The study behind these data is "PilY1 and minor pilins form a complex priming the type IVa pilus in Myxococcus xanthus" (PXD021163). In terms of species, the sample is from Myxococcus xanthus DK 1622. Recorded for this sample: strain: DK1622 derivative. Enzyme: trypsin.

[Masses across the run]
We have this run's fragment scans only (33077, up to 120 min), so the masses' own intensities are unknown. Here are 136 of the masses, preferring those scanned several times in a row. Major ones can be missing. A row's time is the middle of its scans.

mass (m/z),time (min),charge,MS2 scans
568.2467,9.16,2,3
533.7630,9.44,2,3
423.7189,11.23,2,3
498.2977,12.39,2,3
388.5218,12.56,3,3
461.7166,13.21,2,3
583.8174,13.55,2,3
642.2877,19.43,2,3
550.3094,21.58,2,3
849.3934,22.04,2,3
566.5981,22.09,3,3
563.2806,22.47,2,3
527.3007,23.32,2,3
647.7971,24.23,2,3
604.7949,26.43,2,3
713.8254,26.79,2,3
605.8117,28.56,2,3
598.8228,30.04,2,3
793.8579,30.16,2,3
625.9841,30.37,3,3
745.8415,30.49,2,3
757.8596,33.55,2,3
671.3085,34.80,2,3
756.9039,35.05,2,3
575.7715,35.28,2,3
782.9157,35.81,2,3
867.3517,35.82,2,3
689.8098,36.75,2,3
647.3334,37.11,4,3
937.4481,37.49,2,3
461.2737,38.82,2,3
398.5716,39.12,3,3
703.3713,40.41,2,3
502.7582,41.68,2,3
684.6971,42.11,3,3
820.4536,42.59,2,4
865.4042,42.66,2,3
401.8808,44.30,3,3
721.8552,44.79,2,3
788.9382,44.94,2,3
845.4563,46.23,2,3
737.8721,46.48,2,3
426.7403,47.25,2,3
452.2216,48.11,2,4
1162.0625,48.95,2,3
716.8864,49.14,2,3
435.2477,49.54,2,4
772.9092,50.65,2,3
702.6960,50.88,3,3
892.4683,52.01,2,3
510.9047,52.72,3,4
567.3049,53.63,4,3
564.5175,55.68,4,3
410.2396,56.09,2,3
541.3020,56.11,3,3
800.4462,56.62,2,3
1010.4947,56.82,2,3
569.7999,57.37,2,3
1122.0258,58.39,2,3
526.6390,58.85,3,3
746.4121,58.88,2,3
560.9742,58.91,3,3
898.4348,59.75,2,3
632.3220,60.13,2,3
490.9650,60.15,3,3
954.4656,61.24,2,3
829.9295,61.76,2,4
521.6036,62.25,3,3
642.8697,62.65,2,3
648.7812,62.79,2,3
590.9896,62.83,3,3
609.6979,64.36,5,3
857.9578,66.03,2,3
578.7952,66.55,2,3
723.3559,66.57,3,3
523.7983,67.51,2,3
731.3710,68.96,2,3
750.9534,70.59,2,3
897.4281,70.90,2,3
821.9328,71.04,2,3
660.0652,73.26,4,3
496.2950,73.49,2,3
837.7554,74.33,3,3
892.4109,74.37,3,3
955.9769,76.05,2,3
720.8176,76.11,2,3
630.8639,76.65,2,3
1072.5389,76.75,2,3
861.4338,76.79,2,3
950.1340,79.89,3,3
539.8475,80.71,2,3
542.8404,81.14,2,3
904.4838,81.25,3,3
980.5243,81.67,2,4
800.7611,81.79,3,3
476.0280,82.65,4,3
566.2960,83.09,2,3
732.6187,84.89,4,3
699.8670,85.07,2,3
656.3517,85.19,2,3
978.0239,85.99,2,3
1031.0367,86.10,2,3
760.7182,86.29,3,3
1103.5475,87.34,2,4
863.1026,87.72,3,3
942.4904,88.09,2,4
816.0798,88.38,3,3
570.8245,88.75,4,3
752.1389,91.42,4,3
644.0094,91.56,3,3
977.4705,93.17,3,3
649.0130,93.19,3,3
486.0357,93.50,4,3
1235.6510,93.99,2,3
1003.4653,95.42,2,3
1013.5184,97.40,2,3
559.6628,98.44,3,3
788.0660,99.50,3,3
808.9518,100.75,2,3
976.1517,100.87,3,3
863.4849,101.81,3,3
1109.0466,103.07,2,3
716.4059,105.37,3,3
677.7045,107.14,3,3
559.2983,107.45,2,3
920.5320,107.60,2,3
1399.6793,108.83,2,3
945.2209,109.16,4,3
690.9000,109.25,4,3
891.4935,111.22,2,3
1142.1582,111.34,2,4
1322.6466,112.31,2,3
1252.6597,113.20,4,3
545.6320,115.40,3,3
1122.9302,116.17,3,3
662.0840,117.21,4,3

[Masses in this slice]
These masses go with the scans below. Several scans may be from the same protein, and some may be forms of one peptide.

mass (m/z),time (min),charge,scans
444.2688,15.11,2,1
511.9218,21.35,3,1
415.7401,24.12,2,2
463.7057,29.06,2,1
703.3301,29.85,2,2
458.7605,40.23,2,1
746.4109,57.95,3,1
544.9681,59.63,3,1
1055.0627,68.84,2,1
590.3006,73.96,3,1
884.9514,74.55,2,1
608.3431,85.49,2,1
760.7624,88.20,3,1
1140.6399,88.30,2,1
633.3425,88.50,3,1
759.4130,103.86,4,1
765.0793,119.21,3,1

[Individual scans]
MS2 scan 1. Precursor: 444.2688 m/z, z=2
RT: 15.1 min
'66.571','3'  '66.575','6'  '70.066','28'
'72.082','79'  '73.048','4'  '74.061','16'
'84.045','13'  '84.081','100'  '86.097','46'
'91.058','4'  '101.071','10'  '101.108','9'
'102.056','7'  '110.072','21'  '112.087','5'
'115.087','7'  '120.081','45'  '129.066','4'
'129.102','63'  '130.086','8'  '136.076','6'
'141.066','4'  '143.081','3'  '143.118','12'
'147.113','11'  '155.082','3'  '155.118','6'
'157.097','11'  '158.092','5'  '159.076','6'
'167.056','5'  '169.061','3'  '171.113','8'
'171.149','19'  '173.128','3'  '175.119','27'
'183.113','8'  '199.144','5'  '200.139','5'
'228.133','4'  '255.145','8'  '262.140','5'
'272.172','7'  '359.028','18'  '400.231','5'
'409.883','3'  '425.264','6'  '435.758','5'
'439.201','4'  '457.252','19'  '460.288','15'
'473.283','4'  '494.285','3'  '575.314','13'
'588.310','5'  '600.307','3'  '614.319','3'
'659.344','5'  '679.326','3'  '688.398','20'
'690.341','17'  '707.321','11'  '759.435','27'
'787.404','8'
ID: KAIDTALR
Match confidence: 0.99
Other possibilities: none found
Source protein: L-glutamate gamma-semialdehyde dehydrogenase (pruA, Q1CZZ5)
Assignments: 74.06 T immonium, 84.08 K-NH3 immonium, 86.10 L/I immonium, 101.11 a1, 112.09 R-NH3 immonium, 158.09 y1-NH3, 175.12 y1, 183.11 b2-NH3, 200.14 b2, 435.76 precursor-NH3^2, 460.29 y4, 575.31 y5, 688.40 y6, 759.44 y7

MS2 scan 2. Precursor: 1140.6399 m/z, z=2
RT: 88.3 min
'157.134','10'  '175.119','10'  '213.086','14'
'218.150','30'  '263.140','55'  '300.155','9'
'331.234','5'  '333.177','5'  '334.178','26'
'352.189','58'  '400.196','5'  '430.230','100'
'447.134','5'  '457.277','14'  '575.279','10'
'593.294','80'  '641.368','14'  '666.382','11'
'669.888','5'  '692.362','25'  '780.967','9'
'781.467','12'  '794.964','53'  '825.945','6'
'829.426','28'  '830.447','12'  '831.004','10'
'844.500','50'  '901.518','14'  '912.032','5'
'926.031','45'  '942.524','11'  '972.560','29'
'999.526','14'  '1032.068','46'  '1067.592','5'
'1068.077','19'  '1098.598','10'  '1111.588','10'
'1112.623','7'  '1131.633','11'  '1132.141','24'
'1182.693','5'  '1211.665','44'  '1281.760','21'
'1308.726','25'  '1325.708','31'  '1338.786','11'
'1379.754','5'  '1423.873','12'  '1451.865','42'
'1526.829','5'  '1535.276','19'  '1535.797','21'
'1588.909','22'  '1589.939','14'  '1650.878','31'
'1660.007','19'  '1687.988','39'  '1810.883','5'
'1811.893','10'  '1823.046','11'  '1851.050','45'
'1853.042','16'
ID: ILREEIFAPLVGLHVYPDAK
Match confidence: 0.99
Other possibilities: none found
Source protein: L-glutamate gamma-semialdehyde dehydrogenase (pruA, Q1CZZ5)
Assignments: 213.09 internal-PD, 218.15 y2, 263.14 internal-VY, 333.18 y3, 400.20 internal-HVY, 430.23 y4, 575.28 y5-H2O, 593.29 y5, 641.37 b5, 669.89 b12^2, 692.36 y6, 794.96 b14^2, 829.43 y7, 844.50 b15^2, 901.52 b7, 926.03 b16^2, 972.56 b8, 999.53 y9, 1032.07 b18^2, 1067.59 b19^2, 1098.60 y10, 1131.63 precursor-H2O^2, 1132.14 precursor-NH3^2, 1182.69 b10, 1211.67 y11, 1281.76 b11, 1308.73 y12, 1338.79 b12, 1379.75 y13, 1423.87 a13, 1451.87 b13, 1526.83 y14, 1588.91 b14, 1687.99 b15, 1851.05 b16

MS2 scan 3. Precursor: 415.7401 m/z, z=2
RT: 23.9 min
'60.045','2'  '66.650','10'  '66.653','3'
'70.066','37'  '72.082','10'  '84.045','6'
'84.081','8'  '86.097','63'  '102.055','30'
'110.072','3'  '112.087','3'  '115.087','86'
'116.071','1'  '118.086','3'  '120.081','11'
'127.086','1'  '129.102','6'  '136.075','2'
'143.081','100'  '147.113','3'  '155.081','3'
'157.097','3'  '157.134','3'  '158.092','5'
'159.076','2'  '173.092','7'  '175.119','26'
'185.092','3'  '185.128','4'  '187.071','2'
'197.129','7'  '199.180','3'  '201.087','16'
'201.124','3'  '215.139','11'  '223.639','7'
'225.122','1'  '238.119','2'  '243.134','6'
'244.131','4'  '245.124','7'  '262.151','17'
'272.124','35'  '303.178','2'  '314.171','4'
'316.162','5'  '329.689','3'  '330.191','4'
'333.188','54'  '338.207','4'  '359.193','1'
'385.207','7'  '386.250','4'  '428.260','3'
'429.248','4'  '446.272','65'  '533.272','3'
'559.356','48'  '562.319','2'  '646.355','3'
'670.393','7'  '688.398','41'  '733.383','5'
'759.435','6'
ID: AAELLASR
Match confidence: 0.99
Other possibilities: none found
Source protein: L-glutamate gamma-semialdehyde dehydrogenase (pruA, Q1CZZ5)
Assignments: 60.05 S immonium, 84.05 E-H2O immonium, 86.10 L/I immonium, 102.06 E immonium, 112.09 R-NH3 immonium, 115.09 a2, 143.08 b2, 157.13 internal-LA-CO, 158.09 y1-NH3, 159.08 internal-AS, 173.09 internal-AE-CO, 175.12 y1, 185.13 internal-LA, 201.09 internal-AE, 215.14 internal-EL-CO, 223.64 y4^2, 225.12 internal-EL-H2O, 243.13 internal-EL, 244.13 a3, 245.12 y2-NH3, 262.15 y2, 272.12 b3, 314.17 internal-AEL, 316.16 y3-NH3, 333.19 y3, 385.21 b4, 428.26 y4-H2O, 429.25 y4-NH3, 446.27 y4, 559.36 y5, 670.39 y6-H2O, 688.40 y6, 759.44 y7

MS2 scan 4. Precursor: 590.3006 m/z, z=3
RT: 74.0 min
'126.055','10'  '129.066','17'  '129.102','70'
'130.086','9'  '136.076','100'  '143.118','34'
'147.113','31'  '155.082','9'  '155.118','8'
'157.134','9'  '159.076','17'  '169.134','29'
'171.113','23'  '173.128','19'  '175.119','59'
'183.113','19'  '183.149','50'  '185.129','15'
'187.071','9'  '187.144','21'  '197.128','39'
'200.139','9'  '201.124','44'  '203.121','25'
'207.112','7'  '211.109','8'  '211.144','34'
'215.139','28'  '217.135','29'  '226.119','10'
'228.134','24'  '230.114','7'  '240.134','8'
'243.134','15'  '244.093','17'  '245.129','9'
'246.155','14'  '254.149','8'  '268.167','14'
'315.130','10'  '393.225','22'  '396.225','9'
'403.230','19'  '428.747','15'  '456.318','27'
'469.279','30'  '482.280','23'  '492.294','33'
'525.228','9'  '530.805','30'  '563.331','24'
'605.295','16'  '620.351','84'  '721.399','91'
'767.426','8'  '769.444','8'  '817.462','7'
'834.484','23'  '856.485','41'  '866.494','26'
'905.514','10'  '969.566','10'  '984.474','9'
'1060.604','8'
ID: EVDQAASYALTGAVFAR
Match confidence: 0.99
Other possibilities: none found
Source protein: L-glutamate gamma-semialdehyde dehydrogenase (pruA, Q1CZZ5)
Assignments: 136.08 Y immonium, 175.12 y1, 201.12 a2, 211.11 b2-H2O, 230.11 internal-AAS, 246.16 y2, 315.13 internal-DQA, 393.23 y3, 492.29 y4, 525.23 b5-H2O, 563.33 y5, 620.35 y6, 721.40 y7, 817.46 y8-NH3, 834.48 y8, 905.51 y9
Another precursor seems to contribute: AVGVSVPVPPPPTDPIVK (3+, m/z 590.34): 147.11 y1, 171.11 b2, 228.13 b3, 456.32 y4, 769.44 y7, 866.49 y8, 1060.60 y10

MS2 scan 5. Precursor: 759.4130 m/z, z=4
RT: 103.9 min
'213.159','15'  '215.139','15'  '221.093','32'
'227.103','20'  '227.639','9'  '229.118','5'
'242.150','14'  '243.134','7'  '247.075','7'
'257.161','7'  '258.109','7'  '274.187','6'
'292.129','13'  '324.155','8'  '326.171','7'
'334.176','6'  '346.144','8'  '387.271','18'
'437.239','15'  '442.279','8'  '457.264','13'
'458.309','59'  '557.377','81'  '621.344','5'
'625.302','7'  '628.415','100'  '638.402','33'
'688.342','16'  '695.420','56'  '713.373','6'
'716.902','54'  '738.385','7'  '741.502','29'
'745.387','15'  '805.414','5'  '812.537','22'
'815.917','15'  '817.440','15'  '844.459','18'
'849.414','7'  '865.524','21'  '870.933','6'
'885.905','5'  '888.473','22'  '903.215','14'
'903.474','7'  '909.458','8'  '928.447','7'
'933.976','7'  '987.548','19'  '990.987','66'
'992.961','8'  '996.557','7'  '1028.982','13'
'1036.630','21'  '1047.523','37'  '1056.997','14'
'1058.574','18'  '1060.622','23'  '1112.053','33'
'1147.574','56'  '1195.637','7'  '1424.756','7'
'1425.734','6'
ID: IVGETGGKDFIVAHPSAADDLEALAVAIVR
Match confidence: 0.90
Other possibilities: none found
Source protein: L-glutamate gamma-semialdehyde dehydrogenase (pruA, Q1CZZ5)
Assignments: 213.16 b2, 215.14 internal-LE-CO, 229.12 internal-DL, 242.15 internal-AVA, 243.13 internal-LE, 257.16 y2-NH3, 258.11 internal-AAD, 274.19 y2, 387.27 y3, 458.31 y4, 557.38 y5, 628.42 y6, 741.50 y7, 812.54 y8, 990.99 b20^2, 1047.52 b21^2, 1112.05 b22^2, 1147.57 b23^2, 1424.76 b14

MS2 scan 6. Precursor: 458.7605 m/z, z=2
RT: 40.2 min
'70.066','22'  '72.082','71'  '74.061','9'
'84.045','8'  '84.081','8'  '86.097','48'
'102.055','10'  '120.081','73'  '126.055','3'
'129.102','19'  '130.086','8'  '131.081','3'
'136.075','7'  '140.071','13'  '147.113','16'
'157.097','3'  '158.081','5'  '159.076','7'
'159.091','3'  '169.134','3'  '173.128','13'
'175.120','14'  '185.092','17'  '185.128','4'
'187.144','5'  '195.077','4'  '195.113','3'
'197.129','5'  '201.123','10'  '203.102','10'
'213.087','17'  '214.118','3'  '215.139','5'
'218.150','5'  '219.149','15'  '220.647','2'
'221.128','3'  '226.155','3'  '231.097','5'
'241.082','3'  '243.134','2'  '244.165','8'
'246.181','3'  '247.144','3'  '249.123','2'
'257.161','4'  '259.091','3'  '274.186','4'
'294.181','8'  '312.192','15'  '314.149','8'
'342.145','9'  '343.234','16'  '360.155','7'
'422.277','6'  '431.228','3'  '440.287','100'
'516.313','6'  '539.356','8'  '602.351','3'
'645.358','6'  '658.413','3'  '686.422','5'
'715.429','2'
ID: ETFVPPVK
Match confidence: 0.99
Other possibilities: none found
Source protein: L-glutamate gamma-semialdehyde dehydrogenase (pruA, Q1CZZ5)
Assignments: 70.07 P immonium, 72.08 V immonium, 74.06 T immonium, 84.05 E-H2O immonium, 84.08 K-NH3 immonium, 102.06 a1, 120.08 F immonium, 129.10 y1-H2O, 130.09 y1-NH3, 147.11 y1, 169.13 internal-VP-CO, 195.11 internal-PP, 197.13 internal-VP, 203.10 a2, 213.09 b2-H2O, 219.15 internal-FV-CO, 220.65 y4^2, 221.13 internal-TF-CO, 231.10 b2, 246.18 y2, 247.14 internal-FV, 249.12 internal-TF, 294.18 internal-VPP, 343.23 y3, 360.16 b3-H2O, 422.28 y4-H2O, 440.29 y4, 539.36 y5, 686.42 y6

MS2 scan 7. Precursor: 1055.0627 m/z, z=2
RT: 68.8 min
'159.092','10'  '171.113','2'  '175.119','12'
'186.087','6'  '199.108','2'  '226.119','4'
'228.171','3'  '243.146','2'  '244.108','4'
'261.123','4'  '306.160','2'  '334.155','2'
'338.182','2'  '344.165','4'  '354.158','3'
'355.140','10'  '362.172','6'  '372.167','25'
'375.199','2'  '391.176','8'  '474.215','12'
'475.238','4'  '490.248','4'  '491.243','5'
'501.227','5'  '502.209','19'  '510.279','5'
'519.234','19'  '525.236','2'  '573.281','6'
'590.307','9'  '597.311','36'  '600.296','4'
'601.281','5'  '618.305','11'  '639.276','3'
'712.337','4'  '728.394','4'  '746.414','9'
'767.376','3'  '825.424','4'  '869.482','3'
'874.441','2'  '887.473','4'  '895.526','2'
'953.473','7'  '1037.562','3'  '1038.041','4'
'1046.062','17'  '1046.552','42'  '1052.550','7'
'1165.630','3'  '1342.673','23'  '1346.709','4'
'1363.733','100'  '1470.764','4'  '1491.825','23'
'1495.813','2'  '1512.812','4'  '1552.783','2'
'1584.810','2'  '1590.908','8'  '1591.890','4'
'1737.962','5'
ID: QGWFVKPTLVQLDSPTHR
Match confidence: 0.99
Other possibilities: none found
Source protein: L-glutamate gamma-semialdehyde dehydrogenase (pruA, Q1CZZ5)
Assignments: 159.09 W immonium, 171.11 internal-PT-CO, 175.12 y1, 186.09 b2, 199.11 internal-PT, 228.17 internal-VK, 244.11 internal-GW, 306.16 internal-WF-CO, 334.16 internal-WF, 354.16 b3-H2O, 355.14 b3-NH3, 372.17 b3, 391.18 internal-GWF, 490.25 internal-GWFV, 491.24 a4, 501.23 b4-H2O, 502.21 b4-NH3, 510.28 y4, 519.23 b4, 590.31 a5, 597.31 y5, 600.30 b5-H2O, 601.28 b5-NH3, 618.31 b5, 712.34 y6, 728.39 b6-H2O, 746.41 y13^2, 825.42 y7, 869.48 y15^2, 953.47 y8, 1046.06 precursor-H2O^2, 1046.55 precursor-NH3^2, 1052.55 y9, 1165.63 y10, 1346.71 y12-NH3, 1363.73 y12, 1491.83 y13, 1512.81 b13, 1590.91 y14, 1737.96 y15

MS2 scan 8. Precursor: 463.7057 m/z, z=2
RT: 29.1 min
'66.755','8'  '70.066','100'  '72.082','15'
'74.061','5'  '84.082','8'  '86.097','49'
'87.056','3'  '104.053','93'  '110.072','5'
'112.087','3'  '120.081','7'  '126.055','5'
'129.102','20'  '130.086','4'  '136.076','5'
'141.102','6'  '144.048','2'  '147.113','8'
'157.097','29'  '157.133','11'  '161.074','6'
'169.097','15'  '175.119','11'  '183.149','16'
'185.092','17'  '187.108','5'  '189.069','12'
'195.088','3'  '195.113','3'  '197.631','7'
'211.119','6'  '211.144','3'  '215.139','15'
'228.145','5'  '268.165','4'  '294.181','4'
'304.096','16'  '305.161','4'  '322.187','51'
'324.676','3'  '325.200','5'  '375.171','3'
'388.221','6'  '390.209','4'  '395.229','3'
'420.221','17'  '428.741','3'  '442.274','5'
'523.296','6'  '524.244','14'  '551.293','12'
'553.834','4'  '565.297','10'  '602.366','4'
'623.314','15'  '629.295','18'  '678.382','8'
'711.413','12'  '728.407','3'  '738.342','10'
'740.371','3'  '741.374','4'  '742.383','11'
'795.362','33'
ID: MGDVSDFR
Match confidence: 0.99
Other possibilities: none found
Source protein: L-glutamate gamma-semialdehyde dehydrogenase (pruA, Q1CZZ5)
Assignments: 72.08 V immonium, 104.05 M immonium, 112.09 R-NH3 immonium, 120.08 F immonium, 161.07 a2, 175.12 y1, 189.07 b2, 304.10 b3, 305.16 y2-NH3, 322.19 y2, 524.24 y4, 623.31 y5, 738.34 y6, 795.36 y7

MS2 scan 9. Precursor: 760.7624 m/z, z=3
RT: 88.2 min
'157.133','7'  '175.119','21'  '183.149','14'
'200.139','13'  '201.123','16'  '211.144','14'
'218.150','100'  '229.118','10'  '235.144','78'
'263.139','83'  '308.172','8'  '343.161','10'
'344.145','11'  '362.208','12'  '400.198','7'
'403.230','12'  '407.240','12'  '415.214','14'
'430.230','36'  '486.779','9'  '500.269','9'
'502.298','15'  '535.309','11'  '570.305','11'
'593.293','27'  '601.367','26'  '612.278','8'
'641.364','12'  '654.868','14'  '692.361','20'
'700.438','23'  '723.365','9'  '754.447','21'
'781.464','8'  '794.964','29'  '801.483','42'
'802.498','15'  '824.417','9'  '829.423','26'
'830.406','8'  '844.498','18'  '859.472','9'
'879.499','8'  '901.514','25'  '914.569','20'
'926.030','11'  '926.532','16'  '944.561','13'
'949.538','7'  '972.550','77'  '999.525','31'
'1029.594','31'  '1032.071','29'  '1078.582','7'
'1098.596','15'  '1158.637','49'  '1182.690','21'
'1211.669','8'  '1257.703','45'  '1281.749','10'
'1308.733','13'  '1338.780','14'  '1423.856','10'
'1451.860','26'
Same neutral mass as scan 2, at another charge and at about the same time. Recurring here: that scan's y4, y5, y6, y7, y9, y10, y11 and y12.
ID: ILREEIFAPLVGLHVYPDAK
Match confidence: 0.99
Other possibilities: none found
Source protein: L-glutamate gamma-semialdehyde dehydrogenase (pruA, Q1CZZ5)
Assignments: 183.15 internal-PL-CO, 200.14 y2-H2O, 201.12 y2-NH3, 211.14 internal-PL, 218.15 y2, 308.17 internal-GLH, 400.20 internal-HVY, 407.24 internal-VGLH, 415.21 y7^2, 430.23 y4, 486.78 b8^2, 500.27 y9^2, 535.31 b9^2, 593.29 y5, 641.36 b5, 654.87 y12^2, 692.36 y6, 754.45 b6, 794.96 b14^2, 829.42 y7, 844.50 b15^2, 901.51 b7, 926.03 b16^2, 926.53 b16^2 M+1, 944.56 a8, 972.55 b8, 999.53 y9, 1032.07 b18^2, 1098.60 y10, 1182.69 b10, 1211.67 y11, 1281.75 b11, 1308.73 y12, 1338.78 b12, 1451.86 b13
Another precursor seems to contribute: VYVEDLTVVVLDR (2+, m/z 760.43): 175.12 y1, 263.14 b2, 362.21 b3, 403.23 y3, 502.30 y4, 601.37 y5, 700.44 y6, 801.48 y7, 914.57 y8, 1029.59 y9, 1158.64 y10, 1257.70 y11

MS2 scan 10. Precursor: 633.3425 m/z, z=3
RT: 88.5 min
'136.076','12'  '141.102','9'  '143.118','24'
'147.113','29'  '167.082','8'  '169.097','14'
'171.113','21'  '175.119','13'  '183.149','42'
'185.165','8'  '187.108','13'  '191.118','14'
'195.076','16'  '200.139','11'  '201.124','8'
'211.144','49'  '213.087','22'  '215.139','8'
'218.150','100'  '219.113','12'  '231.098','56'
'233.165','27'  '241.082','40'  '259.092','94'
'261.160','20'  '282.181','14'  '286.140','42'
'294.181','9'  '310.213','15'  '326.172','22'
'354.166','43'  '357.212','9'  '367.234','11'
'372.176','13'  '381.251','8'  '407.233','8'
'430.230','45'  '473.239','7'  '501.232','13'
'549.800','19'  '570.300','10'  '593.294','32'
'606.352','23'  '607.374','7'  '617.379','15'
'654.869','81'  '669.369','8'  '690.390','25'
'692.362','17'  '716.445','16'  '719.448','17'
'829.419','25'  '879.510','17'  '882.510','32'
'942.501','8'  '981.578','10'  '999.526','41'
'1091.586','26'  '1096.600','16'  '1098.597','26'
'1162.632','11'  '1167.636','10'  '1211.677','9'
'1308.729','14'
Compared with scan 2, this peptide measures about 382.26 Da lighter. Shared peaks include scan 2's y4, y5, y6, y7, y9, y10, y11 and y12.
ID: EEIFAPLVGLHVYPDAK
Match confidence: 0.99
Other possibilities: none found
Source protein: L-glutamate gamma-semialdehyde dehydrogenase (pruA, Q1CZZ5)
Assignments: 136.08 Y immonium, 141.10 internal-AP-CO, 147.11 y1, 169.10 internal-AP, 183.15 internal-PL-CO, 191.12 internal-FA-CO, 200.14 y2-H2O, 201.12 y2-NH3, 211.14 internal-PL, 213.09 internal-PD, 218.15 y2, 219.11 internal-FA, 231.10 a2, 233.17 internal-IF-CO, 241.08 b2-H2O, 259.09 b2, 261.16 internal-IF, 282.18 internal-APL, 310.21 internal-PLV, 354.17 b3-H2O, 367.23 internal-PLVG, 372.18 b3, 381.25 internal-APLV, 430.23 y4, 501.23 b4-H2O, 549.80 y10^2, 593.29 y5, 617.38 internal-PLVGLH, 654.87 y12^2, 690.39 y13^2, 692.36 y6, 829.42 y7, 942.50 y8, 999.53 y9, 1098.60 y10, 1211.68 y11, 1308.73 y12
Another precursor seems to contribute: VADVYLAQLFK (2+, m/z 633.86): 171.11 b2, 286.14 b3, 294.18 y2, 719.45 y6, 882.51 y7, 981.58 y8, 1096.60 y9, 1167.64 y10

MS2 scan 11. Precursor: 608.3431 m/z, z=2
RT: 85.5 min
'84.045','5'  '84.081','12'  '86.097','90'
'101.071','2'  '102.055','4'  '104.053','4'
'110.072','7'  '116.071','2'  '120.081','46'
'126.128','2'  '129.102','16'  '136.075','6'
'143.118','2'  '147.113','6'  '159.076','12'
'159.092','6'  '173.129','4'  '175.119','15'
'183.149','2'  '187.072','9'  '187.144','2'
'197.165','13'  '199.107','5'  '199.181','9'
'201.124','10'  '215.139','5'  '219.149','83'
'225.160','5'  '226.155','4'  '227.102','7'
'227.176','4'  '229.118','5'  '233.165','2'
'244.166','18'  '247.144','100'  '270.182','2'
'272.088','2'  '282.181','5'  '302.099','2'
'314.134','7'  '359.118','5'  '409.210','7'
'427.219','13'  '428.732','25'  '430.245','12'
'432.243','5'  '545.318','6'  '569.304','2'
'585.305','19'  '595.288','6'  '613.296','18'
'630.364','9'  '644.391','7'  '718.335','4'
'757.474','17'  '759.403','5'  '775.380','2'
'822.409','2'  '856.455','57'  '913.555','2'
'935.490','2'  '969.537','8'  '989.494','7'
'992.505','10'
ID: VFIPESLWPK
Match confidence: 0.99
Other possibilities: none found
Source protein: L-glutamate gamma-semialdehyde dehydrogenase (pruA, Q1CZZ5)
Assignments: 84.05 E-H2O immonium, 84.08 K-NH3 immonium, 86.10 L/I immonium, 102.06 E immonium, 120.08 F immonium, 129.10 y1-H2O, 147.11 y1, 159.09 W immonium, 173.13 internal-SL-CO, 199.11 internal-PE-CO, 201.12 internal-SL, 219.15 a2, 226.16 y2-H2O, 227.10 internal-PE, 244.17 y2, 247.14 b2, 314.13 internal-PES, 427.22 internal-IPES, 428.73 y7^2, 430.25 y3, 613.30 internal-PESLW, 630.36 y5, 759.40 y6, 856.46 y7, 969.54 y8

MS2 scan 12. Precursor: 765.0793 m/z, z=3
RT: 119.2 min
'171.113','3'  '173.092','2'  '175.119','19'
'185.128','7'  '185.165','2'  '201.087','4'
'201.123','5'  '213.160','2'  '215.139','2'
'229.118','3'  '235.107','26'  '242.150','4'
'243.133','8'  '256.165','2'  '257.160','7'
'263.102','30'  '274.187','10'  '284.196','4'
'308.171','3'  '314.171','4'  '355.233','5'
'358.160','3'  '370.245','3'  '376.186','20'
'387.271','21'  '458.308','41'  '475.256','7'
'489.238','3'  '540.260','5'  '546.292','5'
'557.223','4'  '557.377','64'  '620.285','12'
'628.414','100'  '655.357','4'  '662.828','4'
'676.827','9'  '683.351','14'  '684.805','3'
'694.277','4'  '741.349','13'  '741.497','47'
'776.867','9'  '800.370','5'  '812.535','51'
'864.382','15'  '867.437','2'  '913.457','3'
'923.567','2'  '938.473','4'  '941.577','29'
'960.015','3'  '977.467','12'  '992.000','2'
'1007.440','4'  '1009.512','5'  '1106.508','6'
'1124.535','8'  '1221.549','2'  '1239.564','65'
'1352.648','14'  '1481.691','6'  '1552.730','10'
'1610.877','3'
Against scan 5, this peptide measures about 741.41 Da lighter. Shared peaks include that scan's y2, y3, y4, y5, y6, y7 and y8. Shifted by that mass, divided by the ion's charge: scan 5's b14 to 683.35 (b6 here), b20^2 to 620.29 (b12^2 here), b21^2 to 676.83 (b13^2 here), b22^2 to 741.35 (b14^2 here), b23^2 to 776.87 (b15^2 here).
ID: DFIVAHPSAADDLEALAVAIVR
Match confidence: 0.99
Other possibilities: none found
Source protein: L-glutamate gamma-semialdehyde dehydrogenase (pruA, Q1CZZ5)
Assignments: 171.11 internal-VA, 173.09 internal-EA-CO, 175.12 y1, 185.13 internal-AL, 185.17 internal-IV-CO, 201.09 internal-EA, 201.12 internal-DL-CO, 213.16 internal-IV, 215.14 internal-LE-CO, 229.12 internal-DL, 235.11 a2, 242.15 internal-AVA, 243.13 internal-LE, 256.17 internal-ALA, 257.16 y2-NH3, 263.10 b2, 274.19 y2, 284.20 internal-IVA, 308.17 internal-VAH, 314.17 internal-LEA, 355.23 internal-ALAV, 358.16 internal-DLE, 370.25 y3-NH3, 376.19 b3, 387.27 y3, 458.31 y4, 475.26 b4, 546.29 b5, 557.22 internal-PSAADD, 557.38 y5, 620.29 b12^2, 628.41 y6, 655.36 a6, 676.83 b13^2, 683.35 b6, 741.35 b14^2, 741.50 y7, 776.87 b15^2, 812.54 y8, 867.44 b8, 923.57 y9-H2O, 938.47 b9, 941.58 y9, 1009.51 b10, 1124.54 b11, 1221.55 b12-H2O, 1239.56 b12, 1352.65 b13, 1481.69 b14, 1552.73 b15, 1610.88 y16

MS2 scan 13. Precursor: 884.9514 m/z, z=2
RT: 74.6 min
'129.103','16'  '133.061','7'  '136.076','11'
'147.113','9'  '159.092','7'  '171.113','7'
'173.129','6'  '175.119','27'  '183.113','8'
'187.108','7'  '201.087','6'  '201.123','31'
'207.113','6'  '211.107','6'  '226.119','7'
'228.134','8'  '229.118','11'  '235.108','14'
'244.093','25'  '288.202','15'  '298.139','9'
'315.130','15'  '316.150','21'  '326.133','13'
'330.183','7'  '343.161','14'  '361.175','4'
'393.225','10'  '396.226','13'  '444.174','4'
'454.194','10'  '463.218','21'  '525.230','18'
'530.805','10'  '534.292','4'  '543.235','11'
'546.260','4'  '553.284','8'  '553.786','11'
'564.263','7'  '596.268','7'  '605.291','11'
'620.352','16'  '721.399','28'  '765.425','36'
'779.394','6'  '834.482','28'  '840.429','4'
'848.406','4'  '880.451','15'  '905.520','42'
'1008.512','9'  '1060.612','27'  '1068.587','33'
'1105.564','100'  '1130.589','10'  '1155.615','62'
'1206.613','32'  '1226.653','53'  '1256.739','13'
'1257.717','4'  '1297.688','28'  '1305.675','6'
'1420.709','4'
The same neutral mass as scan 4, in a different charge state. Shared peaks include scan 4's y1, y3, y6, y7, y8 and y9.
ID: EVDQAASYALTGAVFAR
Match confidence: 0.99
Other possibilities: none found
Source protein: L-glutamate gamma-semialdehyde dehydrogenase (pruA, Q1CZZ5)
Assignments: 136.08 Y immonium, 171.11 internal-AV, 175.12 y1, 201.12 a2, 211.11 b2-H2O, 228.13 internal-GAV, 229.12 b2, 244.09 internal-DQ, 315.13 internal-DQA, 316.15 a3, 326.13 b3-H2O, 343.16 internal-VDQ, 393.23 y3, 454.19 b4-H2O, 525.23 b5-H2O, 596.27 b6-H2O, 620.35 y6, 721.40 y7, 834.48 y8, 905.52 y9, 1068.59 y10, 1155.62 y11, 1226.65 y12, 1297.69 y13
Another precursor seems to contribute: FSLDVTPGADSAGYIVR (2+, m/z 884.45): 235.11 b2, 463.22 b4, 765.43 y7, 880.45 y8, 1008.51 y10, 1105.56 y11, 1206.61 y12, 1305.68 y13, 1420.71 y14

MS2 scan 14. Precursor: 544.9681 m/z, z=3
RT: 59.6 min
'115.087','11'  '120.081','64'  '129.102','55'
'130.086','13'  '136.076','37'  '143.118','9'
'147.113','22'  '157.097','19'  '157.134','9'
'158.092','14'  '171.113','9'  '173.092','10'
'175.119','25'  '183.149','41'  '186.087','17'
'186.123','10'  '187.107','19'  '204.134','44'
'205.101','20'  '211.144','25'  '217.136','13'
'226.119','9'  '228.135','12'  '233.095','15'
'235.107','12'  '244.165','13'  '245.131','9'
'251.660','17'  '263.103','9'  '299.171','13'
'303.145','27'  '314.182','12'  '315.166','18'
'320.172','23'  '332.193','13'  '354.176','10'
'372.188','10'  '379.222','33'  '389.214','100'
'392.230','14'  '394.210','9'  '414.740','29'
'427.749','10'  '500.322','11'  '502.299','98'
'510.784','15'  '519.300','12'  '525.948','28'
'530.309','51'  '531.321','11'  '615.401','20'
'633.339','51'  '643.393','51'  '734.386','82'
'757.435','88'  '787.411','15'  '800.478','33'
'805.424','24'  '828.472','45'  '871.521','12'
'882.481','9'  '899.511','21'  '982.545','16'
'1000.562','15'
ID: YRPILNAATMLGQGK
Match confidence: 0.99
Other possibilities: none found
Source protein: L-glutamate gamma-semialdehyde dehydrogenase (pruA, Q1CZZ5)
Assignments: 129.10 y1-H2O, 130.09 y1-NH3, 136.08 Y immonium, 143.12 internal-LG-CO, 147.11 y1, 158.09 internal-NA-CO, 171.11 internal-LG, 173.09 internal-AT, 183.15 internal-PI-CO, 186.09 internal-NA, 186.12 y2-H2O, 187.11 y2-NH3, 204.13 y2, 205.10 internal-TM-CO, 211.14 internal-PI, 217.14 internal-ML-CO, 228.14 internal-LN, 233.10 internal-TM, 245.13 internal-ML, 299.17 internal-LNA, 303.15 b2-NH3, 314.18 y3-H2O, 315.17 y3-NH3, 320.17 b2, 332.19 y3, 372.19 y4-NH3, 379.22 b6^2, 389.21 y4, 394.21 y8-H2O^2, 414.74 b7^2, 502.30 y5, 530.31 b4, 615.40 a5, 633.34 y6, 643.39 b5, 734.39 y7, 757.44 b6, 787.41 y8-H2O, 800.48 a7, 805.42 y8, 828.47 b7, 871.52 a8, 882.48 b8-NH3, 899.51 b8, 982.55 b9-H2O, 1000.56 b9

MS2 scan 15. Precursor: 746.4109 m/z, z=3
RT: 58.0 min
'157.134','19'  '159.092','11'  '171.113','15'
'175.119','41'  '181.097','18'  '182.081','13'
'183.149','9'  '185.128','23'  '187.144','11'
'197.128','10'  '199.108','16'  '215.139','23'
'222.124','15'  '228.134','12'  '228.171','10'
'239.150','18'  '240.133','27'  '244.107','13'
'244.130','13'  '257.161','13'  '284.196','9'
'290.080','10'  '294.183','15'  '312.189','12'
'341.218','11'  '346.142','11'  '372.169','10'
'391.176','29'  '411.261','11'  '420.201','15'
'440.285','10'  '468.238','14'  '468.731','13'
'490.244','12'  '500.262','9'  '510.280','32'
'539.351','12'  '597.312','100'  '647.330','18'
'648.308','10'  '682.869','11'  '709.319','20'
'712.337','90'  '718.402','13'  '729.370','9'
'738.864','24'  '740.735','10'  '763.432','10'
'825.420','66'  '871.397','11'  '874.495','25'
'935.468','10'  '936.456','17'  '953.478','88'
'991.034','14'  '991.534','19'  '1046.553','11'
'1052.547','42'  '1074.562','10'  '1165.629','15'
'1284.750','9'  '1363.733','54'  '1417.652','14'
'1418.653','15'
Relative to scan 7, this peptide measures about 128.10 Da heavier. Recurring here: scan 7's y4, y5, y6, y7, y8, y9, y10 and y12. Moved by the same mass: that scan's b3 to 500.26 (b4 here), b4 to 647.33 (b5 here).
ID: KQGWFVKPTLVQLDSPTHR
Match confidence: 0.99
Other possibilities: none found
Source protein: L-glutamate gamma-semialdehyde dehydrogenase (pruA, Q1CZZ5)
Assignments: 159.09 W immonium, 171.11 internal-PT-CO, 175.12 y1, 181.10 internal-PT-H2O, 187.14 internal-TL-CO, 197.13 internal-TL-H2O, 199.11 internal-PT, 215.14 internal-TL, 228.13 internal-VQ, 228.17 internal-VK, 239.15 b2-H2O, 240.13 b2-NH3, 244.11 internal-GW, 257.16 b2, 294.18 internal-PTL-H2O, 312.19 internal-PTL, 341.22 internal-LVQ, 372.17 internal-QGW, 391.18 internal-GWF, 411.26 internal-PTLV, 440.29 internal-KPTL, 468.24 y8-H2O^2, 468.73 y8-NH3^2, 490.24 internal-GWFV, 500.26 b4, 510.28 y4, 597.31 y5, 647.33 b5, 712.34 y6, 729.37 b6-NH3, 740.74 precursor-NH3^3, 825.42 y7, 874.50 b7, 935.47 y8-H2O, 936.46 y8-NH3, 953.48 y8, 991.03 y17^2, 991.53 y17^2 M+1, 1046.55 y18-NH3^2, 1052.55 y9, 1165.63 y10, 1284.75 b11, 1363.73 y12

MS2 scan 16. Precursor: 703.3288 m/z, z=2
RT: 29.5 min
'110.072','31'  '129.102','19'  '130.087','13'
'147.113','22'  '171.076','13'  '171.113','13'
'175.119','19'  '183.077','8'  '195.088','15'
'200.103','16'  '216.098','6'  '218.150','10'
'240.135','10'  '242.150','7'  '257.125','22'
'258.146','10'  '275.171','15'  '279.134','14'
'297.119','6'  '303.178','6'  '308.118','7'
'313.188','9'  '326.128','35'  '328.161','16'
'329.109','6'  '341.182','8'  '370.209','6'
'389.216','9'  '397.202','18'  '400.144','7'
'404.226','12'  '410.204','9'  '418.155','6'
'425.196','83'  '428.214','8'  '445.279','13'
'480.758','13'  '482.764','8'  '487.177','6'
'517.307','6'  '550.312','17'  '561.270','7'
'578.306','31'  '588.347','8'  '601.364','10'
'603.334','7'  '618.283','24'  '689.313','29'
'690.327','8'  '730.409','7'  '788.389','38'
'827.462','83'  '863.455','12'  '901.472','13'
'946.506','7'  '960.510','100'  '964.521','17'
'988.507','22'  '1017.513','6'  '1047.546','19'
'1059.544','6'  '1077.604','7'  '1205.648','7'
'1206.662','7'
ID: SDSGASIVAGGDVDR
Match confidence: 0.99
Other possibilities: none found
Source protein: L-glutamate gamma-semialdehyde dehydrogenase (pruA, Q1CZZ5)
Assignments: 175.12 y1, 329.11 b4-H2O, 389.22 y3, 400.14 b5-H2O, 418.16 b5, 487.18 b6-H2O, 561.27 y5, 618.28 b7, 689.31 y7, 788.39 b9, 901.47 y9, 988.51 y10, 1059.54 y11
Another precursor seems to contribute: AQGALHPEGVGLGAK (2+, m/z 702.88): 147.11 y1, 200.10 b2, 218.15 y2, 257.13 b3, 275.17 y3, 328.16 b4, 445.28 y5, 578.31 b6, 601.36 y7, 730.41 y8, 827.46 y9, 964.52 y10, 1017.51 b11, 1077.60 y11

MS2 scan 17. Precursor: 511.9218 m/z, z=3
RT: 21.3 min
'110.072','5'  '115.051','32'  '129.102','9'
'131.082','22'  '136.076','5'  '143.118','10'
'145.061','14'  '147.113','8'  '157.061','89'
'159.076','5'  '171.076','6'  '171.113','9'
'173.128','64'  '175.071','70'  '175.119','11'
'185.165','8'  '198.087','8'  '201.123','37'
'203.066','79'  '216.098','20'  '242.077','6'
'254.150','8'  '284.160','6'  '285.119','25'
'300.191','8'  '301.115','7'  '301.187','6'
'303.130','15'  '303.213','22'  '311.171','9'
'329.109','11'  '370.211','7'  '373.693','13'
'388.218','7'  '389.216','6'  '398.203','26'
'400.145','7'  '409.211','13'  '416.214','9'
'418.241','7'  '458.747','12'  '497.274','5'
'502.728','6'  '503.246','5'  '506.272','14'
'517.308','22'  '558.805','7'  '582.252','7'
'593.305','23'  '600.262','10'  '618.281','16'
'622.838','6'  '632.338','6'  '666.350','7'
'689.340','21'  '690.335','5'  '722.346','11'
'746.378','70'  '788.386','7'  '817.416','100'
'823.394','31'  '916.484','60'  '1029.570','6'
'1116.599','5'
Relative to scan 16, this peptide measures about 128.10 Da heavier. Shared peaks include that scan's b9. Shifted by that mass: scan 16's y1 to 303.21 (y2 here), y3 to 517.31 (y4 here), y7 to 817.42 (y8 here), y9 to 1029.57 (y10 here), y10 to 1116.60 (y11 here).
ID: SDSGASIVAGGDVDRK
Match confidence: 0.99
Other possibilities: none found
Source protein: L-glutamate gamma-semialdehyde dehydrogenase (pruA, Q1CZZ5)
Assignments: 115.05 internal-GG, 129.10 y1-H2O, 131.08 internal-AS-CO, 143.12 internal-VA-CO, 145.06 internal-SG, 147.11 y1, 159.08 internal-AS, 171.11 internal-VA, 173.13 internal-SI-CO, 175.07 a2, 198.09 internal-SGA-H2O, 201.12 internal-SI, 203.07 b2, 216.10 internal-SGA, 300.19 internal-SIV, 301.12 internal-AGGD, 303.13 internal-SGAS, 303.21 y2, 329.11 b4-H2O, 373.69 y7^2, 400.15 b5-H2O, 409.21 y8^2, 418.24 y3, 458.75 y9^2, 517.31 y4, 558.81 y11^2, 600.26 b7-H2O, 622.84 y13^2, 632.34 y5, 666.35 y14^2, 746.38 y7, 788.39 b9, 817.42 y8, 916.48 y9, 1029.57 y10, 1116.60 y11

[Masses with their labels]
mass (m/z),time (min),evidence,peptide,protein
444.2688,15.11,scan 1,KAIDTALR,pruA
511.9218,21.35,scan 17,SDSGASIVAGGDVDRK,pruA
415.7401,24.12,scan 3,AAELLASR,pruA
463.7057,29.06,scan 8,MGDVSDFR,pruA
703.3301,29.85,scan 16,SDSGASIVAGGDVDR,pruA
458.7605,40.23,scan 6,ETFVPPVK,pruA
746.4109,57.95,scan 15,KQGWFVKPTLVQLDSPTHR,pruA
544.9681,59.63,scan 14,YRPILNAATMLGQGK,pruA
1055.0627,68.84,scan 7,QGWFVKPTLVQLDSPTHR,pruA
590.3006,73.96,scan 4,EVDQAASYALTGAVFAR,pruA
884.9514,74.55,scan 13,EVDQAASYALTGAVFAR,pruA
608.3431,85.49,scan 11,VFIPESLWPK,pruA
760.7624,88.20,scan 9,ILREEIFAPLVGLHVYPDAK,pruA
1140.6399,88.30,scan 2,ILREEIFAPLVGLHVYPDAK,pruA
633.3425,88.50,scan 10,EEIFAPLVGLHVYPDAK,pruA
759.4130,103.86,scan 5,IVGETGGKDFIVAHPSAADDLEALAVAIVR,pruA
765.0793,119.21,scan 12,DFIVAHPSAADDLEALAVAIVR,pruA

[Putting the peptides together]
- Scans 1, 2, 3, 4, 5, 6, 7, 8, 9, 10, 11, 12, 13, 14, 15, 16 and 17: 15 peptides of L-glutamate gamma-semialdehyde dehydrogenase (pruA, Q1CZZ5). These scans cover residues 110-132, 290-319, 335-344, 358-365, 389-442, 449-465, 468-475 and 529-536 of its 551 residues.